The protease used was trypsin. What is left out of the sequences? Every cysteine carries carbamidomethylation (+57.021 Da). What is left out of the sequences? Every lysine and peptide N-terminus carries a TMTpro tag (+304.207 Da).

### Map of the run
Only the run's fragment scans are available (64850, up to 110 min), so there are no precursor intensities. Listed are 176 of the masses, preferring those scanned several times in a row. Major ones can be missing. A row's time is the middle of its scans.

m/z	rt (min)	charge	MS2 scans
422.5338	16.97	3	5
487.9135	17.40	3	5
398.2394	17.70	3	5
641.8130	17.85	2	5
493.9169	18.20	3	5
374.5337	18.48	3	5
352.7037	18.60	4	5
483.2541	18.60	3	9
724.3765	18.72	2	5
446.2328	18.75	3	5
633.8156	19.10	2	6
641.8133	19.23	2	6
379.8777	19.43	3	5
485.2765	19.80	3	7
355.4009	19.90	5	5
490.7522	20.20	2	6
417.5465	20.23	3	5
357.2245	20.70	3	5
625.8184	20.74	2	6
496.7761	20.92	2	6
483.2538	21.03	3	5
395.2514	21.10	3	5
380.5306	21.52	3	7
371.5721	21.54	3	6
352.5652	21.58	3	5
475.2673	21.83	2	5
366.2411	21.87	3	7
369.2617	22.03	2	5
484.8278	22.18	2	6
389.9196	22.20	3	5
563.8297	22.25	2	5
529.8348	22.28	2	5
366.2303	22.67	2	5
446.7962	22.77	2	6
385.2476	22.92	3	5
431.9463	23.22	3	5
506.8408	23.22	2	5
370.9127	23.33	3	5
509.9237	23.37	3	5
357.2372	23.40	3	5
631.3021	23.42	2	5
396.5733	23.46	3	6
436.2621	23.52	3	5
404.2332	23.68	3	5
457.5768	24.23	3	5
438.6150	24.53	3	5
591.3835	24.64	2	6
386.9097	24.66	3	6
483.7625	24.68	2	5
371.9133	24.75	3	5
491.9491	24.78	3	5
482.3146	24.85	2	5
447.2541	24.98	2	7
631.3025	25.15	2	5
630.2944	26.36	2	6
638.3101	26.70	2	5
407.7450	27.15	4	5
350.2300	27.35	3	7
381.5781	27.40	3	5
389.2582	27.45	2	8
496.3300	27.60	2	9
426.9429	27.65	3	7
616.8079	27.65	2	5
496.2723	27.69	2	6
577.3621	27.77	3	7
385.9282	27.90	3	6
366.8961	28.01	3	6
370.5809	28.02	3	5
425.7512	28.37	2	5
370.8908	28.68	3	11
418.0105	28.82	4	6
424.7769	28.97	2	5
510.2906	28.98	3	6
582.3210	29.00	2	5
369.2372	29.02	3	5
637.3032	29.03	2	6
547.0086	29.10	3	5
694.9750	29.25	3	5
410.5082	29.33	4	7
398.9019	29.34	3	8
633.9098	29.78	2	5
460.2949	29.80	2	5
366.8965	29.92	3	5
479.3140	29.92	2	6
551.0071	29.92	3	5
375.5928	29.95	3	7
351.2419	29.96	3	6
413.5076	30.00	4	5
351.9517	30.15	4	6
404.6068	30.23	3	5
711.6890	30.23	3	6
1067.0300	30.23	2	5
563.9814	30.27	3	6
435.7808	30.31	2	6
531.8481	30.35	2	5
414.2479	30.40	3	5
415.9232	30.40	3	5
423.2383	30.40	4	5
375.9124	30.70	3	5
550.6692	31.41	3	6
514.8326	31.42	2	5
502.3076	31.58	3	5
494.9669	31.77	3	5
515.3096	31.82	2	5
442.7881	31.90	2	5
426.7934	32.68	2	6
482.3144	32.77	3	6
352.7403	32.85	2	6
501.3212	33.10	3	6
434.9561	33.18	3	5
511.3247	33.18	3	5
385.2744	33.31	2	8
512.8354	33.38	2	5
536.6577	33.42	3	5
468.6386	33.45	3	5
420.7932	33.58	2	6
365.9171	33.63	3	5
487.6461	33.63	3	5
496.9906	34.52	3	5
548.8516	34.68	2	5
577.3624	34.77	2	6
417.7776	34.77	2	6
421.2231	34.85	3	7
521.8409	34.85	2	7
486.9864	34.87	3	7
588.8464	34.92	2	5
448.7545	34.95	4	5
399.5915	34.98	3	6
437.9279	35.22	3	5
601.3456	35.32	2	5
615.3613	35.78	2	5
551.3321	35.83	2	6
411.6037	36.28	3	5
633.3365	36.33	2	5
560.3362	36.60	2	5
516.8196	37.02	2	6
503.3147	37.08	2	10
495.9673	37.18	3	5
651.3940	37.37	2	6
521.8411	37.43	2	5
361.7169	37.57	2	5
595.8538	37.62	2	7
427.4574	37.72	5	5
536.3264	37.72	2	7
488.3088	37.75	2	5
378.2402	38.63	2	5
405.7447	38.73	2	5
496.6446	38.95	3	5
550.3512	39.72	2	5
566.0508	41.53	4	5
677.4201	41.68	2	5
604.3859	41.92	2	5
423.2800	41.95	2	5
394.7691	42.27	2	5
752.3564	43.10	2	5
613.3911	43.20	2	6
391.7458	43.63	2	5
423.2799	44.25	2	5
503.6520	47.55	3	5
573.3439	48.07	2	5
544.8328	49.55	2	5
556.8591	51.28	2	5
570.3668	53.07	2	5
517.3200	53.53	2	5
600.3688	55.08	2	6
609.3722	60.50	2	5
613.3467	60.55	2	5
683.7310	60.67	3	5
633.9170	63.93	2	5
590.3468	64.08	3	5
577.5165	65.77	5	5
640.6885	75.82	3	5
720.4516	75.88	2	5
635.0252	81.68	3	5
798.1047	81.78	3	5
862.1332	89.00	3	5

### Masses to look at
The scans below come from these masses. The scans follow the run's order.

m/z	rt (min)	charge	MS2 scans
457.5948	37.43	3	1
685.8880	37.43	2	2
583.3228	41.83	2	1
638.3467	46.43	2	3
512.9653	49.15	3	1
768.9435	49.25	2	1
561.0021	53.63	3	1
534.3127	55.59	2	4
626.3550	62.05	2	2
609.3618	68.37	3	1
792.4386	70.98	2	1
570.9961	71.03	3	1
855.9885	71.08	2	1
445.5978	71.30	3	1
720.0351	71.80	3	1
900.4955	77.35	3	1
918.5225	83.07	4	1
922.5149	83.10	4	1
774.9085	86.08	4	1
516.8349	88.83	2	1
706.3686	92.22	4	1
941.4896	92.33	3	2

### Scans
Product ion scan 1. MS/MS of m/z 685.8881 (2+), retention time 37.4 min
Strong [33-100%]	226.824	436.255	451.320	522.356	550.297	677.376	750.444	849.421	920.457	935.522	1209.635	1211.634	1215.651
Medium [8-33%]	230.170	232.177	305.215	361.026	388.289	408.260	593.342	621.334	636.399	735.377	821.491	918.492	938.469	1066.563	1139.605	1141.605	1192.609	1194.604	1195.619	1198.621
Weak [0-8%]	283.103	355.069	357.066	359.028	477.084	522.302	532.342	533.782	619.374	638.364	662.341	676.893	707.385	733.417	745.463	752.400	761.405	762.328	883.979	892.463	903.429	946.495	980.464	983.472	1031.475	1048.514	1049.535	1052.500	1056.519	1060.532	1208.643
Possible sequences:
1) MNANNAK | 99%
Matched peaks:
305.215 intact tag
408.260 a1
436.255 b1
451.320 y1
522.302 a2
522.356 y2
550.297 b2
593.342 a3
619.374 y3-NH3
621.334 b3
636.399 y3
677.376 prec-NH3^2+
707.385 a4
733.417 y4-NH3
735.377 b4
750.444 y4
849.421 b5
892.463 a6
903.429 b6-NH3
918.492 y6-NH3
920.457 b6
935.522 y6

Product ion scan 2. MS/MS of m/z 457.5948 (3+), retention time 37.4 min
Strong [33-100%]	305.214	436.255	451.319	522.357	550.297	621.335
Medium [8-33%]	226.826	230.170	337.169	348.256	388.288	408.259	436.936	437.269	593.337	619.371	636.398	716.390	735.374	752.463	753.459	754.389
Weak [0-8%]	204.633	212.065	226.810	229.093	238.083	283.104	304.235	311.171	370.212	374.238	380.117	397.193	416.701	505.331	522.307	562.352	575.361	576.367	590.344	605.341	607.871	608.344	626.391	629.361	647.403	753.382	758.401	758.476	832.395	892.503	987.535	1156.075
Same neutral mass as scan 1, in a different charge state and at about the same time. Shared peaks include that scan's b1, b2, b3, b4, y1, y2 and y3.
Possible sequences:
1) MNANNAK | 98%
Matched peaks:
229.093 internal NN
305.214 intact tag
408.259 a1
436.255 b1
451.319 y1
505.331 y2-NH3
522.307 a2
522.357 y2
550.297 b2
593.337 a3
619.371 y3-NH3
621.335 b3
636.398 y3
735.374 b4
832.395 b5-NH3

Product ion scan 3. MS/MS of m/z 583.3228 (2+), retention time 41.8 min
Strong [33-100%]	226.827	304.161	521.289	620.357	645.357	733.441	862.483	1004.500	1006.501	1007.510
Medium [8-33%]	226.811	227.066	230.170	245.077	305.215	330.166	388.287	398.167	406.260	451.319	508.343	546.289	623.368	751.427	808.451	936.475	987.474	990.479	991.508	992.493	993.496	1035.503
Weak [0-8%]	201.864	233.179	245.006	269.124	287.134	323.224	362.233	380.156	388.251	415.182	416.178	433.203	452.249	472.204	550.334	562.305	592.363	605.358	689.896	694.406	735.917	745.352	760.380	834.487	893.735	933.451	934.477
Possible sequences:
1) TDVIEER | 99%
Matched peaks:
287.134 y2-NH3
304.161 y2
305.215 intact tag
406.260 b1
416.178 y3-NH3
433.203 y3
521.289 b2
546.289 y4
592.363 a3
620.357 b3
645.357 y5
733.441 b4
760.380 y6
834.487 a5
862.483 b5

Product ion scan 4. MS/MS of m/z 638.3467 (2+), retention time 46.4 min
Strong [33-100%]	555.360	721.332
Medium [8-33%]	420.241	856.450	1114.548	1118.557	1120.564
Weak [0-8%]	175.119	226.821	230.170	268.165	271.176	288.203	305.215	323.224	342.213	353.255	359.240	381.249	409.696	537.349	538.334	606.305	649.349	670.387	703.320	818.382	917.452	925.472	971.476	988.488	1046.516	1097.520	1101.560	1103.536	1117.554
Possible sequences:
1) N[+0.9840]GEDPVAIR | 99%
Matched peaks:
175.119 y1
268.165 internal PVA
271.176 y2-NH3
288.203 y2
305.215 intact tag
342.213 y3-NH3
359.240 y3
381.249 internal PVAI
420.241 b1
538.334 y5-NH3
555.360 y5
606.305 b3
670.387 y6
703.320 b4-H2O
721.332 b4
818.382 b5
856.450 y8
917.452 b6
988.488 b7

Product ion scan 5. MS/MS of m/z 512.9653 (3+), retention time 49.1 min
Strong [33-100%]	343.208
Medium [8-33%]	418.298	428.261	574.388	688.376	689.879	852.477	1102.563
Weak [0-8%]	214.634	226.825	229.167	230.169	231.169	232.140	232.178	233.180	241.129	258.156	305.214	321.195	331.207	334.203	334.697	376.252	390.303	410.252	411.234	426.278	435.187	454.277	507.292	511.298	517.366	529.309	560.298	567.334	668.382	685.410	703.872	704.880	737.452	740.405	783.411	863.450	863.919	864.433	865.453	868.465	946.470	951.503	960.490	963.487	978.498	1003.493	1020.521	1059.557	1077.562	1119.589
Possible sequences:
1) IVGYDTRPVGR | 99%
Matched peaks:
214.634 y4^2+
232.140 y2
258.156 internal TR
305.214 intact tag
331.207 y3
334.203 y6-H2O^2+
334.697 y6-NH3^2+
343.208 y6^2+
390.303 a1
410.252 y4-H2O
411.234 y4-NH3
418.298 b1
428.261 y4
435.187 internal VGYD
454.277 internal TRPV
507.292 prec-NH3^3+
517.366 b2
560.298 y10^2+
567.334 y5-NH3
574.388 b3
668.382 y6-NH3
685.410 y6
737.452 b4
783.411 y7-NH3
852.477 b5
946.470 y8-NH3
1003.493 y9-NH3
1020.521 y9
1102.563 y10-NH3
1119.589 y10

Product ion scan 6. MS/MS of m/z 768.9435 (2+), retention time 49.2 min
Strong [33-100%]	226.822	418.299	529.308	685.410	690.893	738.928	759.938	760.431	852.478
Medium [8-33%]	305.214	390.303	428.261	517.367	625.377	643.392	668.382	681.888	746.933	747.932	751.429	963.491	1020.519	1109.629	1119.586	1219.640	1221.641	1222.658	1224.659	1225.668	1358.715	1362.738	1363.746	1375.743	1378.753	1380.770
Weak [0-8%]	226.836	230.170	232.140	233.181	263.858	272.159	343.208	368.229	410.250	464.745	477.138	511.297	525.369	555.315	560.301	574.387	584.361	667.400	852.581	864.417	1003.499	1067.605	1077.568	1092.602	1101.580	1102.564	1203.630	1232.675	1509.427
The same neutral mass as scan 5, in a different charge state and at about the same time. Shared peaks include scan 5's b5, y2, y4, y6, y6^2+, y9, y10 and y10^2+.
Possible sequences:
1) IVGYDTRPVGR | 99%
Matched peaks:
232.140 y2
305.214 intact tag
343.208 y6^2+
390.303 a1
410.250 y4-H2O
418.299 b1
428.261 y4
517.367 b2
555.315 b7^2+
560.301 y10^2+
574.387 b3
584.361 y5
667.400 y6-H2O
668.382 y6-NH3
681.888 b10^2+
685.410 y6
759.938 prec-H2O^2+
760.431 prec-NH3^2+
852.478 b5
963.491 y8
1003.499 y9-NH3
1020.519 y9
1092.602 b7-NH3
1101.580 y10-H2O
1102.564 y10-NH3
1109.629 b7
1119.586 y10

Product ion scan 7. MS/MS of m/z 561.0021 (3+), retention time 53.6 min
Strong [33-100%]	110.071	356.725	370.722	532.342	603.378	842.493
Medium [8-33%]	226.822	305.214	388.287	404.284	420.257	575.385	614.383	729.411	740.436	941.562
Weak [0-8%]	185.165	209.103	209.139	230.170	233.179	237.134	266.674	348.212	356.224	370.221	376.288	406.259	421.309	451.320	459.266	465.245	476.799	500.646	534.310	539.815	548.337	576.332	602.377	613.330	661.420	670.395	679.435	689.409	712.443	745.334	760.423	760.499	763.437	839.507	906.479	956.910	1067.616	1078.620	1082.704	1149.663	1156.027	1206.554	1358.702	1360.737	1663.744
Possible sequences:
1) VQAHVIDKY | 99%
Matched peaks:
110.071 H immonium
209.103 internal AH
209.139 internal HV-CO
237.134 internal HV
305.214 intact tag
370.722 b4^2+
376.288 a1
404.284 b1
420.257 b5^2+
465.245 internal HVID
476.799 b6^2+
532.342 b2
534.310 b7^2+
539.815 y6^2+
548.337 internal DK
575.385 a3
603.378 b3
614.383 y2
661.420 internal IDK
712.443 a4
729.411 y3
740.436 b4
839.507 b5
842.493 y4
941.562 y5
1067.616 b7
1078.620 y6
1149.663 y7

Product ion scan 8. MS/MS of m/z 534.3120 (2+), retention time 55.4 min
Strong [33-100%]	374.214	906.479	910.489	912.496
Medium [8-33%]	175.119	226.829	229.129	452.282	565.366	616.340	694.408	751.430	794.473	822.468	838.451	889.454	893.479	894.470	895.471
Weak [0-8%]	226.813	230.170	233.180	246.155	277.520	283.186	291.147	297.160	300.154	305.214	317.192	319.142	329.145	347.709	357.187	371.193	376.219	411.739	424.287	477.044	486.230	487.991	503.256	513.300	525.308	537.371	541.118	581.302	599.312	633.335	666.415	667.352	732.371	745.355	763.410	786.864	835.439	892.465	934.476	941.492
Possible sequences:
1) FLEGAAR | 99%
Matched peaks:
175.119 y1
229.129 y2-NH3
246.155 y2
300.154 internal LEG
305.214 intact tag
317.192 y3
329.145 internal EGAA
357.187 y4-NH3
371.193 internal LEGA
374.214 y4
424.287 a1
452.282 b1
486.230 y5-NH3
503.256 y5
525.308 prec-H2O^2+
537.371 a2
565.366 b2
599.312 y6-NH3
616.340 y6
666.415 a3
694.408 b3
751.430 b4
794.473 a5
822.468 b5

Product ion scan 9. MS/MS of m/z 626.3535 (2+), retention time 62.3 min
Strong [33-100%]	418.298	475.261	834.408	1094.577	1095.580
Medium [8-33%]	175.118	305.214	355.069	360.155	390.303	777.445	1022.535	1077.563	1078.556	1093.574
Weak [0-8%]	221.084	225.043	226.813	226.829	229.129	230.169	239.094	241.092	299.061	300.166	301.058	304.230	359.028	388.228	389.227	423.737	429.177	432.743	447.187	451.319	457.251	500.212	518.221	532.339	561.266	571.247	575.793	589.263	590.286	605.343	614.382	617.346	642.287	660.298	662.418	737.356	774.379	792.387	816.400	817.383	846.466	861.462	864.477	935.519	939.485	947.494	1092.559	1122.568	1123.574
Possible sequences:
1) LPFDSAAAR | 99%
Matched peaks:
175.118 y1
229.129 y2-NH3
300.166 y3-NH3
305.214 intact tag
360.155 internal PFD
388.228 y4
390.303 a1
418.298 b1
447.187 internal PFDS
457.251 y5-H2O
475.261 y5
518.221 internal PFDSA
589.263 internal PFDSAA
590.286 y6
617.346 prec-H2O^2+
662.418 b3
737.356 y7
777.445 b4
816.400 y8-H2O
817.383 y8-NH3
834.408 y8
846.466 b5-H2O
864.477 b5
935.519 b6

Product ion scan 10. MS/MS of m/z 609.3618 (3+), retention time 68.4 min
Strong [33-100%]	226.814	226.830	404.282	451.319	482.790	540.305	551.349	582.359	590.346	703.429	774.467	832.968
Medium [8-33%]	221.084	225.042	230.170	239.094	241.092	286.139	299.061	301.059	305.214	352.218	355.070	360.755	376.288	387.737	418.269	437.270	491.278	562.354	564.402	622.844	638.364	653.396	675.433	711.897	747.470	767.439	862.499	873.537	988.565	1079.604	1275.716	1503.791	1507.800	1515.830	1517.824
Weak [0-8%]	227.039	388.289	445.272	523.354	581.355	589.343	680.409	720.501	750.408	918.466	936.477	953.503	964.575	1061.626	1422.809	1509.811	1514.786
Possible sequences:
1) VFPVN[+0.9840]EDRLK | 99%
Matched peaks:
305.214 intact tag
360.755 y3^2+
376.288 a1
404.282 b1
418.269 y4^2+
451.319 y1
482.790 y5^2+
523.354 a2
540.305 y6^2+
551.349 b2
564.402 y2
638.364 y8^2+
711.897 y9^2+
720.501 y3
747.470 b4
862.499 b5
964.575 y5
1079.604 y6
1275.716 y8

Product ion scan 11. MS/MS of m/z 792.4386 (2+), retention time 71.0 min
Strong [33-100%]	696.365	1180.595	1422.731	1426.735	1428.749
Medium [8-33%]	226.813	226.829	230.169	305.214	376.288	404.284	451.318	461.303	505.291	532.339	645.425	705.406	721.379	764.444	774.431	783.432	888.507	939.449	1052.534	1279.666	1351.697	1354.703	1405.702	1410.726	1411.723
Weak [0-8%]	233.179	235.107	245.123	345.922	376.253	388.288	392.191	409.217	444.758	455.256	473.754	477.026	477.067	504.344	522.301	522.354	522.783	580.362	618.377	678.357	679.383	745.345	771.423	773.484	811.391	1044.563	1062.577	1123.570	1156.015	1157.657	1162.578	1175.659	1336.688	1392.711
Possible sequences:
1) VGALQDSSLFSR | 99%
Matched peaks:
245.123 y2-NH3
305.214 intact tag
376.288 a1
392.191 y3-NH3
404.284 b1
409.217 y3
461.303 b2
504.344 a3
522.301 y4
532.339 b3
645.425 b4
678.357 y6-H2O
696.365 y6
773.484 b5
783.432 prec-H2O^2+
811.391 y7
888.507 b6
939.449 y8
1044.563 b8-H2O
1052.534 y9
1062.577 b8
1123.570 y10
1162.578 y11-H2O
1175.659 b9
1180.595 y11

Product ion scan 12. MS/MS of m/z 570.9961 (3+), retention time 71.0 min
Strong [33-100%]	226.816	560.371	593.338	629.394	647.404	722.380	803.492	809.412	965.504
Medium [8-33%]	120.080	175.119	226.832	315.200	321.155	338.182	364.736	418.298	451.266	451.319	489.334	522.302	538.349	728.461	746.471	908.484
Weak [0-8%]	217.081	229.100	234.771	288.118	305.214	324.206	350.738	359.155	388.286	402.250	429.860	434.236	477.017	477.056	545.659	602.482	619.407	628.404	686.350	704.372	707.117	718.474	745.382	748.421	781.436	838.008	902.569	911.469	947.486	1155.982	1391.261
Possible sequences:
1) LAASVGVSEAALYR | 99%
Matched peaks:
175.119 y1
217.081 internal SE
288.118 internal SEA
305.214 intact tag
321.155 y2-NH3
338.182 y2
359.155 internal SEAA
418.298 b1
434.236 y3-NH3
451.266 y3
489.334 b2
522.302 y4
560.371 b3
593.338 y5
619.407 a4
629.394 b4-H2O
647.404 b4
704.372 y6-H2O
718.474 a5
722.380 y6
728.461 b5-H2O
746.471 b5
803.492 b6
809.412 y7
902.569 b7
908.484 y8
947.486 y9-H2O
965.504 y9

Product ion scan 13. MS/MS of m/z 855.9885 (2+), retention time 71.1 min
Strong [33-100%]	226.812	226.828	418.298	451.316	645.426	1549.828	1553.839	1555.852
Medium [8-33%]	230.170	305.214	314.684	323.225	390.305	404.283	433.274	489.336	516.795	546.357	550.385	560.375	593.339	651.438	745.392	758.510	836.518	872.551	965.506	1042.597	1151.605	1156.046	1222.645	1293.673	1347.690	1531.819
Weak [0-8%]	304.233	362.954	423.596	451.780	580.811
The same neutral mass as scan 12, in a different charge state and at about the same time. Shared peaks include scan 12's b1, b2, b3, y5 and y9.
Possible sequences:
1) LAASVGVSEAALYR | 90%
Matched peaks:
305.214 intact tag
390.305 a1
418.298 b1
489.336 b2
560.375 b3
593.339 y5
965.506 y9
1151.605 y11
1222.645 y12
1293.673 y13

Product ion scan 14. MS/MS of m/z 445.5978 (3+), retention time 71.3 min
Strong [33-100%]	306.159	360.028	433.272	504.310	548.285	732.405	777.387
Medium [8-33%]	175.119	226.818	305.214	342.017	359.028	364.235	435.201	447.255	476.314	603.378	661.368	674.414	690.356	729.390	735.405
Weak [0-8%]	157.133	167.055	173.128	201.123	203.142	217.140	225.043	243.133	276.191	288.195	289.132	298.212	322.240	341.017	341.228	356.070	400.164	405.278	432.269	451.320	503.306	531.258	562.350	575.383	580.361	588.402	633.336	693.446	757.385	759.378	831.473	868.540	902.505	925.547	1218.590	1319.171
Possible sequences:
1) QAVAILEMR | 99%
Matched peaks:
175.119 y1
243.133 internal LE
289.132 y2-NH3
298.212 internal AIL
305.214 intact tag
306.159 y2
405.278 a1
433.272 b1
435.201 y3
476.314 a2
504.310 b2
531.258 y4-NH3
548.285 y4
575.383 a3
603.378 b3
661.368 y5
674.414 b4
732.405 y6
831.473 y7
902.505 y8

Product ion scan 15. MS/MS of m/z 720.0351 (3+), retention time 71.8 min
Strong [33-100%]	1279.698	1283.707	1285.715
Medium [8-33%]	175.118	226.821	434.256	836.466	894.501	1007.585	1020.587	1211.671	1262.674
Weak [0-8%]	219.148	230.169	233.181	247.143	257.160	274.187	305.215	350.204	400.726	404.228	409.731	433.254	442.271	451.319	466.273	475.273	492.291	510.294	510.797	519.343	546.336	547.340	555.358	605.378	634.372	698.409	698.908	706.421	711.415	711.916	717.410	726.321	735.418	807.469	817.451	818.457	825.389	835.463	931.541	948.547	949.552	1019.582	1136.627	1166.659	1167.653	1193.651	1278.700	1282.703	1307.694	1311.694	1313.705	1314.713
Possible sequences:
1) HLISEATNYVAADYMR | 90%
Matched peaks:
175.118 y1
305.215 intact tag
442.271 b1
555.358 b2
726.321 y6
825.389 y7
Likely co-fragmented peptide: EISTTIAFVR/2 at m/z 720.92, with y2 274.187, y4 492.291, b2 547.340, y5 605.378, b3 634.372, y6 706.421, b4 735.418, y7 807.469, b5 836.466, y8 894.501, b6 949.552, y9 1007.585, b7 1020.587, b8 1167.653

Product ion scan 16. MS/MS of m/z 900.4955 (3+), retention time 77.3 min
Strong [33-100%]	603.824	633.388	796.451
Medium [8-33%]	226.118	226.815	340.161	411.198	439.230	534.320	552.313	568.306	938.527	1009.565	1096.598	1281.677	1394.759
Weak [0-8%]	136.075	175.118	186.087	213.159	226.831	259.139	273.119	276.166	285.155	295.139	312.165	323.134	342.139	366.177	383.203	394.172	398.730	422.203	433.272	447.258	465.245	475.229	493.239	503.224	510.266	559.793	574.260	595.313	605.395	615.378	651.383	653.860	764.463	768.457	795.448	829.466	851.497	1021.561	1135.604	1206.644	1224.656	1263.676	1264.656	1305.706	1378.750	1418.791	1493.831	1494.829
Possible sequences:
1) QTVYPQNAVIGQSASSIVLYTR | 99%
Matched peaks:
136.075 Y immonium
175.118 y1
186.087 internal NA
213.159 internal VI
226.118 internal PQ
259.139 y2-NH3
273.119 internal GQS
276.166 y2
285.155 internal NAV
340.161 internal PQN
411.198 internal PQNA
422.203 y3-NH3
433.272 b1
439.230 y3
503.224 internal YPQN
510.266 internal PQNAV
534.320 b2
552.313 y4
603.824 y11-H2O^2+
605.395 a3
615.378 b3-H2O
633.388 b3
651.383 y5
764.463 y6
768.457 a4
796.451 b4
851.497 y7
938.527 y8
1009.565 y9
1021.561 b6
1096.598 y10
1135.604 b7
1206.644 b8
1224.656 y11
1263.676 y12-H2O
1264.656 y12-NH3
1281.677 y12
1305.706 b9
1394.759 y13
1418.791 b10
1493.831 y14
1494.829 y14 isotope

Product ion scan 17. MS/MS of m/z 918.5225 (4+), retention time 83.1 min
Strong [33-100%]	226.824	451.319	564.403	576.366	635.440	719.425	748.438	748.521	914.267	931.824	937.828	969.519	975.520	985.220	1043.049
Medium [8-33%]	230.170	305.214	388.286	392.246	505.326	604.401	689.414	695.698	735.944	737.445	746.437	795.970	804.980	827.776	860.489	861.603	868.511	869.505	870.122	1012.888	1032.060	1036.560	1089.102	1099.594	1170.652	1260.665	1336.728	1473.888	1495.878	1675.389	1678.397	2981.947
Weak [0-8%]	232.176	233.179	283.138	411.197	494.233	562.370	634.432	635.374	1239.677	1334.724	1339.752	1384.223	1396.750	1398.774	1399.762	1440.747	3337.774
Possible sequences:
1) SLVDKPENVEVDEIPGQQTTLLALK plus a sodium ion in place of a proton (+21.982 Da), site not determined | 90%
Matched peaks:
283.138 internal PGQ
305.214 intact tag
392.246 b1
411.197 internal PGQQ
451.319 y1
505.326 b2
564.403 y2
576.366 b5^2+
604.401 b3
635.440 y3
689.414 b7^2+
719.425 b4
737.445 y11^2+
746.437 b8^2+
748.521 y4
795.970 b9^2+
860.489 b10^2+
861.603 y5
869.505 y13^2+
914.267 prec-NH3^4+
1032.060 y16-H2O^2+
1043.049 b13^2+
1099.594 b14^2+
1260.665 y20^2+
1473.888 y11

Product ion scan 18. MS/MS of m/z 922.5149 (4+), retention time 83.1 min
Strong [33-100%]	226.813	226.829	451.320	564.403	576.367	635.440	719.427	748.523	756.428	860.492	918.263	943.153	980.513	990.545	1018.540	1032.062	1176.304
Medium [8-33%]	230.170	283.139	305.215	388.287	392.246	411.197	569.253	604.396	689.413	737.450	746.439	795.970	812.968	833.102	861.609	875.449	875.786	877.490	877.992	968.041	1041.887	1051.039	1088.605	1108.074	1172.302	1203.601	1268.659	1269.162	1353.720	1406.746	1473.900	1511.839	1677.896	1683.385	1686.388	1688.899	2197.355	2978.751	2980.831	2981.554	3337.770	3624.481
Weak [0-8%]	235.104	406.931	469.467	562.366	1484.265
Possible sequences: not identified

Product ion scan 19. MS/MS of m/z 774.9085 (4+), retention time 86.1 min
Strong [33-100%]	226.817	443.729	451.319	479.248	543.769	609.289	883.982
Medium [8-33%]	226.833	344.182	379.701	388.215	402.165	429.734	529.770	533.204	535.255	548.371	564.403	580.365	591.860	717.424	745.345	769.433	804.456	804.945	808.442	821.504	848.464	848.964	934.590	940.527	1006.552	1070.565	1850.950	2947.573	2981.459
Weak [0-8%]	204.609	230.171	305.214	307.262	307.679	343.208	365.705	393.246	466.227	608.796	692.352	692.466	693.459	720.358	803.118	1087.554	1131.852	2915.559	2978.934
Possible sequences:
1) MHGGAQAEMIASAPEEIRDLFSK | 99%
Matched peaks:
305.214 intact tag
344.182 b4^2+
379.701 b5^2+
443.729 b6^2+
451.319 y1
479.248 b7^2+
535.255 b8-NH3^2+
543.769 b8^2+
591.860 y7^2+
609.289 b9^2+
769.433 y10^2+
804.945 y11^2+
848.464 y12^2+
848.964 y12^2+ isotope
883.982 y13^2+
940.527 y14^2+
1070.565 y16^2+

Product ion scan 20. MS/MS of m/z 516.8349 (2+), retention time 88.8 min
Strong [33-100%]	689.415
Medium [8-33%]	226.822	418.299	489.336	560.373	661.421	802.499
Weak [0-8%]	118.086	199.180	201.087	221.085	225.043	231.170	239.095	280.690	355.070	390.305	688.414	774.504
Possible sequences:
1) LAAELLV | 95%
Matched peaks:
118.086 y1
201.087 internal AE
231.170 y2
390.305 a1
418.299 b1
489.336 b2
560.373 b3
661.421 a4
689.415 b4
774.504 a5
802.499 b5

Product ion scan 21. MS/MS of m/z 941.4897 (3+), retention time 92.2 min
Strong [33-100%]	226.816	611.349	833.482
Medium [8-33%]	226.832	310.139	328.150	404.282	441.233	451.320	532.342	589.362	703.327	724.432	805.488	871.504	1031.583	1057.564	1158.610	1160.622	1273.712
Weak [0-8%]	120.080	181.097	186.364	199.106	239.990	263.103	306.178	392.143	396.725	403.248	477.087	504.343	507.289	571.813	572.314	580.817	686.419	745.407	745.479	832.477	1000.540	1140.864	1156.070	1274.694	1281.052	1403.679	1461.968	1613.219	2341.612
Possible sequences:
1) VGAGPFPTELFDETGEFLCK | 99%
Matched peaks:
120.080 F immonium
181.097 internal PT-H2O
199.106 internal PT
263.103 internal FD
306.178 y2^2+
310.139 internal PTE-H2O
328.150 internal PTE
392.143 internal FDE
404.282 b1
441.233 internal PTEL
451.320 y1
504.343 a3
532.342 b3
589.362 b4
611.349 y2
686.419 b5
703.327 internal PTELFD
724.432 y3
805.488 a6
833.482 b6
871.504 y4
1000.540 y5
1031.583 b8
1057.564 y6
1158.610 y7
1160.622 b9
1273.712 b10

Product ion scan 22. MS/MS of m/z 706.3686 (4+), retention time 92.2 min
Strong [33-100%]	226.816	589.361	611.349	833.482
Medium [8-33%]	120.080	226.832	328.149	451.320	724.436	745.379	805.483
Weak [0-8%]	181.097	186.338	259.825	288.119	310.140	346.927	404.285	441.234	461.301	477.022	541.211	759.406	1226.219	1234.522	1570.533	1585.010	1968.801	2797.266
The same neutral mass as scan 21, in a different charge state and at about the same time. The peaks in common include scan 21's b1, b4, b6, y1, y2 and y3.
Possible sequences:
1) VGAGPFPTELFDETGEFLCK | 90%
Matched peaks:
120.080 F immonium
288.119 internal ETG
310.140 internal PTE-H2O
328.149 internal PTE
404.285 b1
441.234 internal PTEL
451.320 y1
461.301 b2
589.361 b4
611.349 y2
724.436 y3
805.483 a6
833.482 b6

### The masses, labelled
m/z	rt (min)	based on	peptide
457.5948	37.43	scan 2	MNANNAK
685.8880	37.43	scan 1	MNANNAK
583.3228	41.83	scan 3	TDVIEER
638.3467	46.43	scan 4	N[+0.9840]GEDPVAIR
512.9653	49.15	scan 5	IVGYDTRPVGR
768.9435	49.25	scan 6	IVGYDTRPVGR
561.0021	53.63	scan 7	VQAHVIDKY
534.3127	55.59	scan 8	FLEGAAR
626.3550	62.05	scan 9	LPFDSAAAR
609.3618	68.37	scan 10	VFPVN[+0.9840]EDRLK
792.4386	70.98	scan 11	VGALQDSSLFSR
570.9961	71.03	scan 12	LAASVGVSEAALYR
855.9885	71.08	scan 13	LAASVGVSEAALYR
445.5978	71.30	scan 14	QAVAILEMR
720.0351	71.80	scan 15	HLISEATNYVAADYMR
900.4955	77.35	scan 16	QTVYPQNAVIGQSASSIVLYTR
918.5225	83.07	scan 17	SLVDKPENVEVDEIPGQQTTLLALK and a sodium ion in place of a proton (+21.982 Da), position not fixed by the fragments
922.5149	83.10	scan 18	no label
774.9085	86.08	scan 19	MHGGAQAEMIASAPEEIRDLFSK
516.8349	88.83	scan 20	LAAELLV
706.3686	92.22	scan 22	VGAGPFPTELFDETGEFLCK
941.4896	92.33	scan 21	VGAGPFPTELFDETGEFLCK